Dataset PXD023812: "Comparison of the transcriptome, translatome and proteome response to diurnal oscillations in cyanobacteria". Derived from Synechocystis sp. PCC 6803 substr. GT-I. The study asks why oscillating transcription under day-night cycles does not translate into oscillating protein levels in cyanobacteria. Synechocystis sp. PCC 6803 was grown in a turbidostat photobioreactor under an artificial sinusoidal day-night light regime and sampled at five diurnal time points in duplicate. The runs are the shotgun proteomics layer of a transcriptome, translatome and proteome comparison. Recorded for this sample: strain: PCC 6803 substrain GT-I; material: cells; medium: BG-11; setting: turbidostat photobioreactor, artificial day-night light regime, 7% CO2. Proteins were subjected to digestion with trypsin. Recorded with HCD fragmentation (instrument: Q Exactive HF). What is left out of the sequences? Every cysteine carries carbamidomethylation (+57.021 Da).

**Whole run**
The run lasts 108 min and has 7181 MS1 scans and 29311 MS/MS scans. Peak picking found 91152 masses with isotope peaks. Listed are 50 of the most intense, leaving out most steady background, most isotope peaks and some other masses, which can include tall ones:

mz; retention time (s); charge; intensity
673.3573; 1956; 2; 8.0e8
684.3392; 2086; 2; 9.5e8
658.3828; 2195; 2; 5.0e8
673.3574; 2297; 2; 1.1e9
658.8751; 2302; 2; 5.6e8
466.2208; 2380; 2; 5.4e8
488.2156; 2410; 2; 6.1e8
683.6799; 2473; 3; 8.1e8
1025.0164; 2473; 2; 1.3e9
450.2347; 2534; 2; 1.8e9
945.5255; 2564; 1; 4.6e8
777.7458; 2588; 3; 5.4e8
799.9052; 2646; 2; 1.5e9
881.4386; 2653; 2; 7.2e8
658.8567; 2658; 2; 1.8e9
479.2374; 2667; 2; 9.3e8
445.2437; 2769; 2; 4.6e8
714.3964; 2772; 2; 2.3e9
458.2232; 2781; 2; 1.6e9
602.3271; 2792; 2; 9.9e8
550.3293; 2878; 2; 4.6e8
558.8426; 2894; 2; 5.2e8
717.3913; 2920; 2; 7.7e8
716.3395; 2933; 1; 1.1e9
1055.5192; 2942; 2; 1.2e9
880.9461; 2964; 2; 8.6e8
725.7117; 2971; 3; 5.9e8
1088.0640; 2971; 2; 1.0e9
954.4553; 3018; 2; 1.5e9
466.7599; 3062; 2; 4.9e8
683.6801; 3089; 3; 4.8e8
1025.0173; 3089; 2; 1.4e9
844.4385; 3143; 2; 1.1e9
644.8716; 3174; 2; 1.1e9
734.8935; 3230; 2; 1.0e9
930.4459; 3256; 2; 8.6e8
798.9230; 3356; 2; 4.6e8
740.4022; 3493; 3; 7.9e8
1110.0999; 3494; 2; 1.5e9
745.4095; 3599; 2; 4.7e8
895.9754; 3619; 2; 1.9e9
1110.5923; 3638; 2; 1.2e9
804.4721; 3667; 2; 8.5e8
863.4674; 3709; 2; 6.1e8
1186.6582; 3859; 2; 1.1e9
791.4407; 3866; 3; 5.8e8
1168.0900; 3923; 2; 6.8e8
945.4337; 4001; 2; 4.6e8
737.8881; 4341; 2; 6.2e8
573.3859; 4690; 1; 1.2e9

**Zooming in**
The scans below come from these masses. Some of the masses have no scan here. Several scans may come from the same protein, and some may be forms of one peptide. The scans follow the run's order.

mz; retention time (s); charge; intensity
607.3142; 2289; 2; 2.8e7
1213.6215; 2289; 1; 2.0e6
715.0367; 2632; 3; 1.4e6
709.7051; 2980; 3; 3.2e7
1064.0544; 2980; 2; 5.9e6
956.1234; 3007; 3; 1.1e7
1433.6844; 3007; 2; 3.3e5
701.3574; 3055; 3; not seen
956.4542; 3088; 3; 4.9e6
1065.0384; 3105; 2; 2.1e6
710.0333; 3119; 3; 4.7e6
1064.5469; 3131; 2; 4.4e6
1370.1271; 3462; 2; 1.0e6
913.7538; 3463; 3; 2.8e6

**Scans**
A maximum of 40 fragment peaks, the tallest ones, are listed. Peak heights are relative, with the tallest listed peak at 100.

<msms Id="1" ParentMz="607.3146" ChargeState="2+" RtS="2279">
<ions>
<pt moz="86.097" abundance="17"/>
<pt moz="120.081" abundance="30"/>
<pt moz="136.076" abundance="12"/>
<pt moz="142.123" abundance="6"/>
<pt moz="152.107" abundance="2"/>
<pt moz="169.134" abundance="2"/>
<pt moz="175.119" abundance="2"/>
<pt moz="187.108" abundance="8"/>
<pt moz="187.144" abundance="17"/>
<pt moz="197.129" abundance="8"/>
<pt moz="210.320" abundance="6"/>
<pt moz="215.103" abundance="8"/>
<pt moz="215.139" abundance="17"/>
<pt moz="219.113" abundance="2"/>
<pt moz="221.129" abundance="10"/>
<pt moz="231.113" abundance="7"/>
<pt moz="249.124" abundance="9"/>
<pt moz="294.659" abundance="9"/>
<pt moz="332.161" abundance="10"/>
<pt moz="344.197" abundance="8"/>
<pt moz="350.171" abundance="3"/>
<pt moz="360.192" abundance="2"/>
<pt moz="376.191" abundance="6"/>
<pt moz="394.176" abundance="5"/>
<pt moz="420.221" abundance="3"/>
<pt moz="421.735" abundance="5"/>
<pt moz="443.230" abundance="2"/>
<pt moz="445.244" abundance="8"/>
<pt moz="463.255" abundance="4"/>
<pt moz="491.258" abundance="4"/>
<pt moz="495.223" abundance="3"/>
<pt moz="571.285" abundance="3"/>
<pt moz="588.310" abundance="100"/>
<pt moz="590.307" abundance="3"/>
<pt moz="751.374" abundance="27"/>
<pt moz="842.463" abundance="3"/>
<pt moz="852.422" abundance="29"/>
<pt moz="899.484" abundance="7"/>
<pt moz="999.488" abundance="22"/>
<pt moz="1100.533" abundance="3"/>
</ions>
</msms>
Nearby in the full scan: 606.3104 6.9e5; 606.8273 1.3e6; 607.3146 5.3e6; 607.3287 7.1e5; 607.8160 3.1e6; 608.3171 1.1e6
Labelled peaks: [(175.12, "y(1) +R"), (420.22, "y(4) +STG"), (491.26, "y(5) +A"), (588.31, "y(6) +P"), (294.66, "y(6)++"), (751.37, "y(7) +Y"), (376.19, "y(7)++"), (852.42, "y(8) +T"), (999.49, "y(9) +F"), (1100.53, "y(10) +T"), (215.14, "b(2) +LT"), (463.26, "b(4) +FT"), (571.29, "y(6)-NH3"), (197.13, "b(2)-H2O"), (344.20, "b(3)-H2O"), (445.24, "b(4)-H2O"), (187.14, "a(2)"), (221.13, "int TF-CO"), (231.11, "int TF-H2O"), (249.12, "int TF"), (332.16, "int YPA"), (350.17, "int TFT"), (86.10, "immonium L/I"), (120.08, "immonium F"), (136.08, "immonium Y")]
Match: LTFTYPASTGR (prob. 0.99)
Source protein: Rehydrin (slr1198, P73348)

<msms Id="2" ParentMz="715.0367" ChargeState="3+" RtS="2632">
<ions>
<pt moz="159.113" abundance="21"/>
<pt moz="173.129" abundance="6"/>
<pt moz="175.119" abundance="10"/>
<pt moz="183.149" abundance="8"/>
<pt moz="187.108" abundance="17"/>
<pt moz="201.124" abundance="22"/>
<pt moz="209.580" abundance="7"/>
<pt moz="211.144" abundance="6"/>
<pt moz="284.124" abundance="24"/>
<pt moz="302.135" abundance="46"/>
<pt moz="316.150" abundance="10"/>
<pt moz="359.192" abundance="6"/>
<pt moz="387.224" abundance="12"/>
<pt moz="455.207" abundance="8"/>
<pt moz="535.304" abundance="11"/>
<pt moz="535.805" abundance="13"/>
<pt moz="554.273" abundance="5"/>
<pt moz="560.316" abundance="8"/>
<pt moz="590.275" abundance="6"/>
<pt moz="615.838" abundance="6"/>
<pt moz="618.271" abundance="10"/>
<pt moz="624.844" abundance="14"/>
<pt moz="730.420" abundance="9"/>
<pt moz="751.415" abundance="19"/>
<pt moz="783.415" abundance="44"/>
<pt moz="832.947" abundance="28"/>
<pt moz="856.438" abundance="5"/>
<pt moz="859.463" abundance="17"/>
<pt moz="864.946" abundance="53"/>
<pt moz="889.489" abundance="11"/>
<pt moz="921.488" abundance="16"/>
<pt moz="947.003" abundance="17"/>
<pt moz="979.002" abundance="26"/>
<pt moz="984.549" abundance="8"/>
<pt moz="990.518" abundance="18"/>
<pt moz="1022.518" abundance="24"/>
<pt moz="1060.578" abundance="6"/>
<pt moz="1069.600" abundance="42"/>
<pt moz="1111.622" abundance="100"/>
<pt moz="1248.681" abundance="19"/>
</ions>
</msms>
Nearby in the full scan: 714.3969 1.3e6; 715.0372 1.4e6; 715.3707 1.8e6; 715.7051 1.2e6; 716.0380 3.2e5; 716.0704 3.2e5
Labelled peaks: [(175.12, "y(1) +R"), (1111.62, "y(10)"), (1248.68, "y(11) +H"), (624.84, "y(11)++"), (783.42, "y(14)++ +GM[Oxidation]I"), (864.95, "y(15)++ +Y"), (921.49, "y(16)++ +L"), (979.00, "y(17)++ +D"), (1022.52, "y(18)++ +S"), (187.11, "b(2) +VS"), (302.14, "b(3) +D"), (615.84, "y(11)-H2O++"), (751.42, "y(14)-CH4SO++"), (832.95, "y(15)-CH4SO++"), (856.44, "y(15)-NH3++"), (889.49, "y(16)-CH4SO++"), (947.00, "y(17)-CH4SO++"), (990.52, "y(18)-CH4SO++"), (284.12, "b(3)-H2O"), (159.11, "a(2)"), (173.13, "int TV-CO"), (201.12, "int TV"), (316.15, "int SDL"), (455.21, "int GM[Oxidation]IH")]
Match: VSDLYGM[Oxidation]IHPNALNNLTVR (prob. 0.90)
Source protein: Rehydrin (slr1198, P73348)

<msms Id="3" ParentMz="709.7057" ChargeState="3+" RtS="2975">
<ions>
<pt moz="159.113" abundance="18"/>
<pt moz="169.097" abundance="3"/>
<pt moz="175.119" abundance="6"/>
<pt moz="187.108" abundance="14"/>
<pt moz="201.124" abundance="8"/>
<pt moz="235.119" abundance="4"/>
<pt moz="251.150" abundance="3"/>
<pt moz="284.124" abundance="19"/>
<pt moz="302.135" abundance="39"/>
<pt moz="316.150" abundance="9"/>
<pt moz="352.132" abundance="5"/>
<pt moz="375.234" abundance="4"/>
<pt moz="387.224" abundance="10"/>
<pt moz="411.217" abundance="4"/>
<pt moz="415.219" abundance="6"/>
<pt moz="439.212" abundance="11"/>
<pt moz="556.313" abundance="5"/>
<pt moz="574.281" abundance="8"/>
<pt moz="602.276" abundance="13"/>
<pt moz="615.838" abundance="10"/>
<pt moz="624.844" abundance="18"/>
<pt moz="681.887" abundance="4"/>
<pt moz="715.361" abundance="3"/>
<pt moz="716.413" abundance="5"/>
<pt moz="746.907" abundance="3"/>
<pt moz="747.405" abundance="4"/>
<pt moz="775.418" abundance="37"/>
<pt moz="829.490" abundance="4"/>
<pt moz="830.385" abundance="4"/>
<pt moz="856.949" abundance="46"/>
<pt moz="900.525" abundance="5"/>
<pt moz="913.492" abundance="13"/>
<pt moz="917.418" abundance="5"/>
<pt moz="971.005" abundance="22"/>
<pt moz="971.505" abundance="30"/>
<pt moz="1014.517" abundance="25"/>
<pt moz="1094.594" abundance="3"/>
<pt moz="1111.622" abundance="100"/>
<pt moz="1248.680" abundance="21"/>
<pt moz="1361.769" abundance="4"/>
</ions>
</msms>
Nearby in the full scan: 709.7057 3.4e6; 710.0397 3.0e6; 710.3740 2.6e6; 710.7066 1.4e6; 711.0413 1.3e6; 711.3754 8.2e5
Relative to scan 2, the neutral mass is about 15.99 Da lighter. Shared peaks include scan 2's b(2), b(3), y(1), y(10), y(11) and y(11)++. Shifted by that mass, divided by the ion's charge: that scan's y(14)++ to 775.42, y(15)++ to 856.95, y(16)++ to 913.49, y(17)++ to 971.01, y(18)++ to 1014.52.
Labelled peaks: [(175.12, "y(1) +R"), (375.23, "y(3) +TV"), (829.49, "y(7)"), (900.53, "y(8) +A"), (1111.62, "y(10) +PN"), (556.31, "y(10)++"), (1248.68, "y(11) +H"), (624.84, "y(11)++"), (1361.77, "y(12) +I"), (746.91, "y(13)++ +M"), (775.42, "y(14)++ +G"), (856.95, "y(15)++ +Y"), (913.49, "y(16)++ +L"), (971.01, "y(17)++ +D"), (1014.52, "y(18)++ +S"), (187.11, "b(2) +VS"), (302.14, "b(3) +D"), (415.22, "b(4) +L"), (1094.59, "y(10)-NH3"), (615.84, "y(11)-H2O++"), (169.10, "b(2)-H2O"), (284.12, "b(3)-H2O"), (159.11, "a(2)"), (387.22, "a(4)"), (201.12, "int TV"), (235.12, "int HP"), (251.15, "int IH"), (316.15, "int SDL"), (352.13, "int YGM"), (439.21, "int GMIH"), (747.41, "y(13)++ isotope"), (971.51, "y(17)++ isotope")]
Match: VSDLYGMIHPNALNNLTVR (prob. 0.99)
Source protein: Rehydrin (slr1198, P73348)

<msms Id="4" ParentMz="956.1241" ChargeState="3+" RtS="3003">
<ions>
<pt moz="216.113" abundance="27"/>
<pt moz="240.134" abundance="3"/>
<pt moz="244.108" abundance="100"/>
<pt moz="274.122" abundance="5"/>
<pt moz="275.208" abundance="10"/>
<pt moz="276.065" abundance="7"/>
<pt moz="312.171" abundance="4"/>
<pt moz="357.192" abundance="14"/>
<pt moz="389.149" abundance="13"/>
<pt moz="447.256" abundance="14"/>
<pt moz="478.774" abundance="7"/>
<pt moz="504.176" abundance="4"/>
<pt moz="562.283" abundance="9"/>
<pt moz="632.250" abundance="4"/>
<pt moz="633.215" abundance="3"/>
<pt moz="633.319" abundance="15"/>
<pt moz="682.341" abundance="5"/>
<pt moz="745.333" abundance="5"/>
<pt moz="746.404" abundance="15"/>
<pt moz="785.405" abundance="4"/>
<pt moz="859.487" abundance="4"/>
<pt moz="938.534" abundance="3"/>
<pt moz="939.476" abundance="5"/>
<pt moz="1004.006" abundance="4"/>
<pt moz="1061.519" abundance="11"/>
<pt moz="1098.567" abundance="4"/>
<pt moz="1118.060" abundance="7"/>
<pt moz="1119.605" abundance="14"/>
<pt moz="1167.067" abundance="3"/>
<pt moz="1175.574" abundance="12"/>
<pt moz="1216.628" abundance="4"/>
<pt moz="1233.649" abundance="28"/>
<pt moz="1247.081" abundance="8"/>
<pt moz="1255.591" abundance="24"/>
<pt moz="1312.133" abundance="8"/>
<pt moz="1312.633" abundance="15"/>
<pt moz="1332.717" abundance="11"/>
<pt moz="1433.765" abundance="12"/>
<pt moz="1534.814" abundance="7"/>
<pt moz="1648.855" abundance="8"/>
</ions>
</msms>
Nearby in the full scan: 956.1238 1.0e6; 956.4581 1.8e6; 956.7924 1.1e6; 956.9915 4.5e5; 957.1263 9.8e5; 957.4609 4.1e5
Labelled peaks: [(275.21, "y(2) +KK"), (447.26, "y(4) +GD"), (562.28, "y(5) +D"), (633.32, "y(6) +A"), (746.40, "y(7) +L"), (859.49, "y(8) +I"), (478.77, "y(9)++ +P"), (1119.61, "y(10) +Y"), (1233.65, "y(11) +N"), (1332.72, "y(12) +V"), (1433.77, "y(13) +T"), (1534.81, "y(14) +T"), (1648.86, "y(15) +N"), (939.48, "y(17)++ +TQ"), (1004.01, "y(18)++ +E"), (1061.52, "y(19)++ +D"), (1118.06, "y(20)++ +I"), (1175.57, "y(21)++ +D"), (1255.59, "y(22)++ +C"), (1312.13, "y(23)++ +I"), (244.11, "b(2) +GW"), (357.19, "b(3) +I"), (632.25, "b(5) +CD"), (745.33, "b(6) +I"), (938.53, "y(9)-H2O"), (1216.63, "y(11)-NH3"), (1167.07, "y(21)-NH3++"), (1247.08, "y(22)-NH3++"), (216.11, "a(2)"), (274.12, "int IC"), (276.07, "int CD"), (389.15, "int ICD"), (504.18, "int CDID"), (1312.63, "y(23)++ isotope")]
Match: GWICDIDETQNTTVNYPILADGDKK (prob. 0.99)
Source protein: Rehydrin (slr1198, P73348)

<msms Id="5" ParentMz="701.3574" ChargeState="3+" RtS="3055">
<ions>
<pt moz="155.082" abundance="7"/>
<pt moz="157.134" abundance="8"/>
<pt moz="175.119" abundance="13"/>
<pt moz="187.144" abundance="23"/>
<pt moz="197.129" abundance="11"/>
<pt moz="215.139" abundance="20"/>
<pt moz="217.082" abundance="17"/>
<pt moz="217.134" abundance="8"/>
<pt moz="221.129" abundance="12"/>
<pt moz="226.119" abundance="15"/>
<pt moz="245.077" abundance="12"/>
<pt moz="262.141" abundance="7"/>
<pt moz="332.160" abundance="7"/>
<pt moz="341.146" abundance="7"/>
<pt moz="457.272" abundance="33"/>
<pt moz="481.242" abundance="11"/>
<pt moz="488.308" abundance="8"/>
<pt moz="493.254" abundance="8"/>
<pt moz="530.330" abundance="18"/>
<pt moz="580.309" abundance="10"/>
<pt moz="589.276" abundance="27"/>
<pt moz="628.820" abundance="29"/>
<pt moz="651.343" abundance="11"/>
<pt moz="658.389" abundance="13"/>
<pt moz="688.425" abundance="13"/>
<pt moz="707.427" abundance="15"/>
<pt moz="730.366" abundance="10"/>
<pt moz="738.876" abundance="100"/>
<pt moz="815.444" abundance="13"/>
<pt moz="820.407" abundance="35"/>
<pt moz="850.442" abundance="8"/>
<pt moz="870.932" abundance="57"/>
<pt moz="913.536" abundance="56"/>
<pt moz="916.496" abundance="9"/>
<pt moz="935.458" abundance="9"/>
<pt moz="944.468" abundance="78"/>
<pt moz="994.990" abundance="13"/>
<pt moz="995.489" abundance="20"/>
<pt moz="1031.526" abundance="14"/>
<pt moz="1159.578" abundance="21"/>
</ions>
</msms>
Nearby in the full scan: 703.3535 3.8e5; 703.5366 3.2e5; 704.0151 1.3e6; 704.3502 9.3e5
Against scan 1, the neutral mass is about 888.44 Da heavier. Recurring here: that scan's b(2) and y(1). Shifted by that mass, divided by the ion's charge: that scan's y(6)++ to 738.88 (y(13)++ here), y(7)++ to 820.41 (y(14)++ here).
Labelled peaks: [(175.12, "y(1) +R"), (530.33, "y(4) +EIL"), (738.88, "y(13)++"), (820.41, "y(14)++ +Y"), (870.93, "y(15)++ +T"), (944.47, "y(16)++ +F"), (994.99, "y(17)++ +T"), (215.14, "b(2) +LT"), (730.37, "y(13)-NH3++"), (935.46, "y(16)-H2O++"), (197.13, "b(2)-H2O"), (187.14, "a(2)"), (217.08, "int DE-CO"), (245.08, "int DE"), (332.16, "int YPA"), (995.49, "y(17)++ isotope")]
Match: LTFTYPASTGRN[Deamidated]FDEILR (prob. 0.75)
Source protein: Rehydrin (slr1198, P73348), if the peptide is right

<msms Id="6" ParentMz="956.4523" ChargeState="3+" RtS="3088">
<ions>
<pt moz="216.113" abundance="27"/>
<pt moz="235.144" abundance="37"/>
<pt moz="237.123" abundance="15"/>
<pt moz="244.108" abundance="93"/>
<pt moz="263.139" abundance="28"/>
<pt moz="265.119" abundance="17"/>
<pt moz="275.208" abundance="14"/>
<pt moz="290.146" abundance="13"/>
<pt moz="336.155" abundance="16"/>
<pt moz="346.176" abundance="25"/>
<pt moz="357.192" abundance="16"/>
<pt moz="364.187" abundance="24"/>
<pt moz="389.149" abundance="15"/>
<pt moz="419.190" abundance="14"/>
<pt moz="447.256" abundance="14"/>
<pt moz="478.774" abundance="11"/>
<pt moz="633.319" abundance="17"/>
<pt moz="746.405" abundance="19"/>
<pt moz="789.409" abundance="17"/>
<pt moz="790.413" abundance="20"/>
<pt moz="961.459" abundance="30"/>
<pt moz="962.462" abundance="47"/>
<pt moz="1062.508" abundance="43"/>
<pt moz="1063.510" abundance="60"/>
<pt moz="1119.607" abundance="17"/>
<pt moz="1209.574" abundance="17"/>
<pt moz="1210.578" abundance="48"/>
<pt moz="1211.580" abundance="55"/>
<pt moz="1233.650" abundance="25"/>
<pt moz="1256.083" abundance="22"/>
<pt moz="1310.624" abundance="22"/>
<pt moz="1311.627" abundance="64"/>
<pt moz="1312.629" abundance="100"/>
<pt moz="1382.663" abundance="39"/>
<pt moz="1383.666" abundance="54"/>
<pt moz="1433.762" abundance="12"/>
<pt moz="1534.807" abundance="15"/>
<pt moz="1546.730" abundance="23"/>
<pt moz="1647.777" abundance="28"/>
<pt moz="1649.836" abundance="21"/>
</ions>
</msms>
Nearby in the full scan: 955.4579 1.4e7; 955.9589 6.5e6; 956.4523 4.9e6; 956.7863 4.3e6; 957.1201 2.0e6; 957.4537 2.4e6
Relative to scan 4, the neutral mass is about 0.98 Da heavier. Recurring here: that scan's y(4), y(6), y(7), y(9)++, y(10), y(11), y(13) and y(14). Shifted by that mass, divided by the ion's charge: that scan's y(15) to 1649.84, y(22)++ to 1256.08, y(23)++ to 1312.63.
Labelled peaks: [(275.21, "y(2) +KK"), (447.26, "y(4) +GD"), (633.32, "y(6) +AD"), (746.41, "y(7) +L"), (478.77, "y(9)++ +PI"), (1119.61, "y(10) +Y"), (1233.65, "y(11) +N"), (1433.76, "y(13) +TV"), (1534.81, "y(14) +T"), (1649.84, "y(15) +N[Deamidated]"), (1256.08, "y(22)++"), (1312.63, "y(23)++ +I"), (244.11, "b(2) +GW"), (357.19, "b(3) +I"), (216.11, "a(2)"), (389.15, "int ICD")]
Match: GWICDIDETQN[Deamidated]TTVNYPILADGDKK (prob. 0.95)
Source protein: Rehydrin (slr1198, P73348)

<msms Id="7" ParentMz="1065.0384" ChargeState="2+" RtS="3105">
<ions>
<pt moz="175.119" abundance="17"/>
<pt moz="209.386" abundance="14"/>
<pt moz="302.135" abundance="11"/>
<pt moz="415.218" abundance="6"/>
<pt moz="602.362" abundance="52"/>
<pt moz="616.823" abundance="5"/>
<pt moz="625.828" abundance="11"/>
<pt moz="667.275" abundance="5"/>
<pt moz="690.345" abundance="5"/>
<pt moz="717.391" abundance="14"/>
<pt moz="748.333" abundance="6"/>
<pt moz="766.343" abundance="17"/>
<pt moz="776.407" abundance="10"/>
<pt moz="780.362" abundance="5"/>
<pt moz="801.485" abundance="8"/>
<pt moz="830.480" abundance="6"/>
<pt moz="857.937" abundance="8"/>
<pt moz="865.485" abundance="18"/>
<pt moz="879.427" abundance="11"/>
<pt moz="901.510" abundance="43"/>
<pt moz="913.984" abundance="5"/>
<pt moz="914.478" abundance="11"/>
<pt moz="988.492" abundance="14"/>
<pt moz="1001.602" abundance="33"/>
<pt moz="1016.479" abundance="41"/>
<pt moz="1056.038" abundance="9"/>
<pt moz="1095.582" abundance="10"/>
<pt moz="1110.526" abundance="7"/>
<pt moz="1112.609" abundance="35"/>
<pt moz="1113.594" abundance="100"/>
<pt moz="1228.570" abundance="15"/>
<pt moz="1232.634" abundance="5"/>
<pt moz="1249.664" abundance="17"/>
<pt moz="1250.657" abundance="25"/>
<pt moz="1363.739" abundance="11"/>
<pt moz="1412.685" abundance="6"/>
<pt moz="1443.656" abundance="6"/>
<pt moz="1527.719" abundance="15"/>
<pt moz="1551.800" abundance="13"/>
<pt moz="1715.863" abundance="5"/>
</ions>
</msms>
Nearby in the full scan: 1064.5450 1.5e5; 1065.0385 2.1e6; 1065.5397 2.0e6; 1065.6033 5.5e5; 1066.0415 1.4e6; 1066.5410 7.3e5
Against scan 3, this peptide measures about 1.97 Da heavier. The peaks in common include scan 3's b(3), b(4) and y(1). Shifted by that mass, divided by the ion's charge: that scan's y(10) to 1113.59, y(11) to 1250.66, y(11)++ to 625.83, y(12) to 1363.74, y(14)++ to 776.41.
Labelled peaks: [(175.12, "y(1) +R"), (602.36, "y(5)"), (717.39, "y(6) +N[Deamidated]"), (830.48, "y(7) +L"), (901.51, "y(8) +A"), (1113.59, "y(10) +PN[Deamidated]"), (1250.66, "y(11) +H"), (625.83, "y(11)++"), (1363.74, "y(12) +I"), (1551.80, "y(14) +GM"), (776.41, "y(14)++"), (857.94, "y(15)++ +Y"), (914.48, "y(16)++ +L"), (302.14, "b(3) +VSD"), (415.22, "b(4) +L"), (766.34, "b(7) +YGM"), (879.43, "b(8) +I"), (1016.48, "b(9) +H"), (1228.57, "b(11) +PN[Deamidated]"), (1412.69, "b(13) +AL"), (1527.72, "b(14) +N[Deamidated]"), (1095.58, "y(10)-H2O"), (1232.63, "y(11)-H2O"), (616.82, "y(11)-H2O++"), (748.33, "b(7)-H2O"), (988.49, "a(9)"), (1056.04, "precursor-H2O++")]
Match: VSDLYGMIHPN[Deamidated]ALN[Deamidated]NLTVR (prob. 0.99)
Source protein: Rehydrin (slr1198, P73348)

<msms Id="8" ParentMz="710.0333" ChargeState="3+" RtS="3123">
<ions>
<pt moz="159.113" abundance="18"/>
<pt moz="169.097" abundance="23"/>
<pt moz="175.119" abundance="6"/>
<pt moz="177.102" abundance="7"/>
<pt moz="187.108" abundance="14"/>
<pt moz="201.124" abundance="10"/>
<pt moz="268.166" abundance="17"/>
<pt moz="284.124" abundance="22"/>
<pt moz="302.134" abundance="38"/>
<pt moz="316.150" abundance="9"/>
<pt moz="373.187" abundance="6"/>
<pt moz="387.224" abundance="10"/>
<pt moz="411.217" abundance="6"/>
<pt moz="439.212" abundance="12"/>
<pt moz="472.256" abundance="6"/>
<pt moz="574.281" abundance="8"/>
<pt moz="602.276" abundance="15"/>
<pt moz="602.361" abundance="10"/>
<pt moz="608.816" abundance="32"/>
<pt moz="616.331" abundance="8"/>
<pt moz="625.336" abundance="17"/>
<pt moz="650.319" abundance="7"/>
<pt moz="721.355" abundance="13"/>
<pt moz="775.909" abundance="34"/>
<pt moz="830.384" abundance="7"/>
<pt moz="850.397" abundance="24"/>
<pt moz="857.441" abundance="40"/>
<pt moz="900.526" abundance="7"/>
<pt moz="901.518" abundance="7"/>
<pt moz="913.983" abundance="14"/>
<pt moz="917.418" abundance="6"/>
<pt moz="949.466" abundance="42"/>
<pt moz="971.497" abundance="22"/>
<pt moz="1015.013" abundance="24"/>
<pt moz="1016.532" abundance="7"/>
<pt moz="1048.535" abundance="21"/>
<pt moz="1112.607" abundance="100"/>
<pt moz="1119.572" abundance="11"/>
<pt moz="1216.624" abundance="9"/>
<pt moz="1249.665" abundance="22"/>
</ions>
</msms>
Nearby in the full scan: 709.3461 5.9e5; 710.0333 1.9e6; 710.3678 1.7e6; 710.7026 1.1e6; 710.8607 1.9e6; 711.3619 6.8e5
Relative to scan 7, this peptide measures about 0.98 Da lighter. The peaks in common include scan 7's b(3), y(1) and y(5). Shifted by that mass, divided by the ion's charge: that scan's y(8) to 900.53, y(10) to 1112.61, y(11) to 1249.67, y(11)++ to 625.34, y(14)++ to 775.91.
Labelled peaks: [(175.12, "y(1) +R"), (602.36, "y(5)"), (900.53, "y(8) +ALN"), (1112.61, "y(10) +PN[Deamidated]"), (1249.67, "y(11) +H"), (625.34, "y(11)++"), (775.91, "y(14)++ +GMI"), (857.44, "y(15)++ +Y"), (913.98, "y(16)++ +L"), (971.50, "y(17)++ +D"), (1015.01, "y(18)++ +S"), (187.11, "b(2) +VS"), (302.13, "b(3) +D"), (616.33, "y(11)-H2O++"), (169.10, "b(2)-H2O"), (284.12, "b(3)-H2O"), (159.11, "a(2)"), (201.12, "int TV"), (316.15, "int SDL"), (439.21, "int GMIH")]
Match: VSDLYGMIHPN[Deamidated]ALNNLTVR (prob. 0.70) or VSDLYGMIHPNALN[Deamidated]NLTVR (prob. 0.25)
Source protein: Rehydrin (slr1198, P73348)

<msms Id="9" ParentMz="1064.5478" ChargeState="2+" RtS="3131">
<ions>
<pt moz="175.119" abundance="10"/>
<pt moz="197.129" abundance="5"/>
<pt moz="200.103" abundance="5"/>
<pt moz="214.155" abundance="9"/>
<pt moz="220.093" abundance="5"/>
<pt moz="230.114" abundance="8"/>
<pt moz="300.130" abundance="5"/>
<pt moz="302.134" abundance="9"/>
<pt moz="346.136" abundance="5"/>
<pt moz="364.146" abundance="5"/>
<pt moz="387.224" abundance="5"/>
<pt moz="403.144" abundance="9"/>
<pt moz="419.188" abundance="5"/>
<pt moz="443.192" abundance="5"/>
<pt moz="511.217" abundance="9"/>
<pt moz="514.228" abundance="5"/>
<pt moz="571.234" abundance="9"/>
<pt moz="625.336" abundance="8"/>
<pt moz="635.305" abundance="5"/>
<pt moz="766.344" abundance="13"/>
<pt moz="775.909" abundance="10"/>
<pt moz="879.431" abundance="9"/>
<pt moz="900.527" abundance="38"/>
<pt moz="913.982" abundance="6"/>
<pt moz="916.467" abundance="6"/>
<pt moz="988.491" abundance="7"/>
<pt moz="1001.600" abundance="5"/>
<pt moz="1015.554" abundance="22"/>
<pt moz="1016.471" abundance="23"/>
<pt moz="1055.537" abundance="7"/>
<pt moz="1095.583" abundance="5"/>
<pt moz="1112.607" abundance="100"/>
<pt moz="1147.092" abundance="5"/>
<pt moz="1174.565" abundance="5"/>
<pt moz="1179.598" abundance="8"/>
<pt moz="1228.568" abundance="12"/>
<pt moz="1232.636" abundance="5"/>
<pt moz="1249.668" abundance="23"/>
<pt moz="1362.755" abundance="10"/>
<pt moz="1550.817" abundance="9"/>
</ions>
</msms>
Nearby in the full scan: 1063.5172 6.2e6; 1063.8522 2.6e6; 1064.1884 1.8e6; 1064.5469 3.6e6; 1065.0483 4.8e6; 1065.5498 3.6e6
Compared with scan 7, this peptide measures about 0.98 Da lighter. Shared peaks include scan 7's b(3), b(7), b(8), b(11) and y(1). Moved by the same mass, divided by the ion's charge: that scan's y(8) to 900.53, y(10) to 1112.61, y(11) to 1249.67, y(11)++ to 625.34, y(12) to 1362.76.
Labelled peaks: [(175.12, "y(1) +R"), (900.53, "y(8)"), (1015.55, "y(9) +N[Deamidated]"), (1112.61, "y(10) +P"), (1249.67, "y(11) +H"), (625.34, "y(11)++"), (1362.76, "y(12) +I"), (1550.82, "y(14) +GM"), (775.91, "y(14)++"), (913.98, "y(16)++ +LY"), (302.13, "b(3) +VSD"), (635.31, "b(6) +LYG"), (766.34, "b(7) +M"), (879.43, "b(8) +I"), (1228.57, "b(11) +HPN[Deamidated]"), (1095.58, "y(10)-NH3"), (1232.64, "y(11)-NH3"), (1055.54, "precursor-H2O++")]
Match: VSDLYGMIHPN[Deamidated]ALNNLTVR (prob. 0.98)
Source protein: Rehydrin (slr1198, P73348)

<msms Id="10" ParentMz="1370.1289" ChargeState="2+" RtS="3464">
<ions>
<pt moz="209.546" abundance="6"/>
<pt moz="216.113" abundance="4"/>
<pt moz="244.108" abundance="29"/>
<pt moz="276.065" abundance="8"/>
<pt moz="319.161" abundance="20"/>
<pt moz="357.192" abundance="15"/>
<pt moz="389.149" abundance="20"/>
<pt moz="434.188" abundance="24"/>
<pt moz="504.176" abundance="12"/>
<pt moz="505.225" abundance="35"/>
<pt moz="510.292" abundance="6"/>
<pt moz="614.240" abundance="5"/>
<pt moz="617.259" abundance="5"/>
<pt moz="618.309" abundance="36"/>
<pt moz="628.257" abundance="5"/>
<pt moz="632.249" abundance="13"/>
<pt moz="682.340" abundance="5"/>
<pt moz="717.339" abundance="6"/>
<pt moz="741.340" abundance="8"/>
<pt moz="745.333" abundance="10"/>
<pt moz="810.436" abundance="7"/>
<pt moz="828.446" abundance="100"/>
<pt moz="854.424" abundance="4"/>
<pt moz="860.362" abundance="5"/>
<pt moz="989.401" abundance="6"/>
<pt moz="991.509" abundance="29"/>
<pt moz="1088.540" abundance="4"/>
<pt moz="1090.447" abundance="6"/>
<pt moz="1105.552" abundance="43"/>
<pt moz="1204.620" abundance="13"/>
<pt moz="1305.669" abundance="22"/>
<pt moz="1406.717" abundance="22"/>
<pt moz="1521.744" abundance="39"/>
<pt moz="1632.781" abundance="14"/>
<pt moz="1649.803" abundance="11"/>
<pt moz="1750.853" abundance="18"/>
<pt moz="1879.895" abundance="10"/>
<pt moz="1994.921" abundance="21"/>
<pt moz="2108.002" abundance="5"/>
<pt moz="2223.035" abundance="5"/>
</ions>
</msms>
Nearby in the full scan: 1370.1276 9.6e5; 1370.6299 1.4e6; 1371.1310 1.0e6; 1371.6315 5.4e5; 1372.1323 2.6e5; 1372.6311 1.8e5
Relative to scan 6, this peptide measures about 128.09 Da lighter. Recurring here: scan 6's b(2) and b(3). Shifted by that mass: that scan's y(4) to 319.16 (y(3) here), y(6) to 505.23 (y(5) here), y(7) to 618.31 (y(6) here), y(10) to 991.51 (y(9) here), y(11) to 1105.55 (y(10) here).
Labelled peaks: [(319.16, "y(3) +GDK"), (434.19, "y(4) +D"), (505.23, "y(5) +A"), (618.31, "y(6) +L"), (828.45, "y(8) +PI"), (991.51, "y(9) +Y"), (1105.55, "y(10) +N"), (1204.62, "y(11) +V"), (1305.67, "y(12) +T"), (1406.72, "y(13) +T"), (1521.74, "y(14) +N[Deamidated]"), (1649.80, "y(15) +Q"), (1750.85, "y(16) +T"), (1879.90, "y(17) +E"), (1994.92, "y(18) +D"), (2108.00, "y(19) +I"), (2223.04, "y(20) +D"), (244.11, "b(2) +GW"), (357.19, "b(3) +I"), (632.25, "b(5) +CD"), (745.33, "b(6) +I"), (860.36, "b(7) +D"), (989.40, "b(8) +E"), (1090.45, "b(9) +T"), (810.44, "y(8)-H2O"), (1632.78, "y(15)-NH3"), (614.24, "b(5)-H2O"), (216.11, "a(2)"), (717.34, "a(6)"), (276.07, "int CD"), (389.15, "int ICD"), (504.18, "int CDID"), (510.29, "int PILAD")]
Match: GWICDIDETQN[Deamidated]TTVNYPILADGDK (prob. 0.99)
Source protein: Rehydrin (slr1198, P73348)

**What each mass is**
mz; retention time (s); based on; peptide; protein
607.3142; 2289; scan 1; LTFTYPASTGR; Rehydrin (P73348)
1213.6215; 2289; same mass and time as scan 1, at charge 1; LTFTYPASTGR; Rehydrin (P73348)
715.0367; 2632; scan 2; VSDLYGM[Oxidation]IHPNALNNLTVR; Rehydrin (P73348)
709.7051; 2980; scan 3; VSDLYGMIHPNALNNLTVR; Rehydrin (P73348)
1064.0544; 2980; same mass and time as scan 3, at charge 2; VSDLYGMIHPNALNNLTVR; Rehydrin (P73348)
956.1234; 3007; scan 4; GWICDIDETQNTTVNYPILADGDKK; Rehydrin (P73348)
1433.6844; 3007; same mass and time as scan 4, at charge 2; GWICDIDETQNTTVNYPILADGDKK; Rehydrin (P73348)
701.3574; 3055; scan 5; LTFTYPASTGRN[Deamidated]FDEILR (uncertain); Rehydrin (P73348), if the peptide is right
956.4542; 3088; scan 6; GWICDIDETQN[Deamidated]TTVNYPILADGDKK; Rehydrin (P73348)
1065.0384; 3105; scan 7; VSDLYGMIHPN[Deamidated]ALN[Deamidated]NLTVR; Rehydrin (P73348)
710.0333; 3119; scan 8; VSDLYGMIHPN[Deamidated]ALNNLTVR (site uncertain); Rehydrin (P73348)
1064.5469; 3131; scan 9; VSDLYGMIHPN[Deamidated]ALNNLTVR; Rehydrin (P73348)
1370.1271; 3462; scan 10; GWICDIDETQN[Deamidated]TTVNYPILADGDK; Rehydrin (P73348)
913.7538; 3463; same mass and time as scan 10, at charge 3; GWICDIDETQN[Deamidated]TTVNYPILADGDK; Rehydrin (P73348)

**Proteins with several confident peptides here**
- Scans 1, 2, 3, 4, 6, 7, 8, 9 and 10: 4 peptides of Rehydrin (slr1198, P73348). These scans cover residues 79-122 and 135-145 of its 211 residues. Scan 5 may belong here too.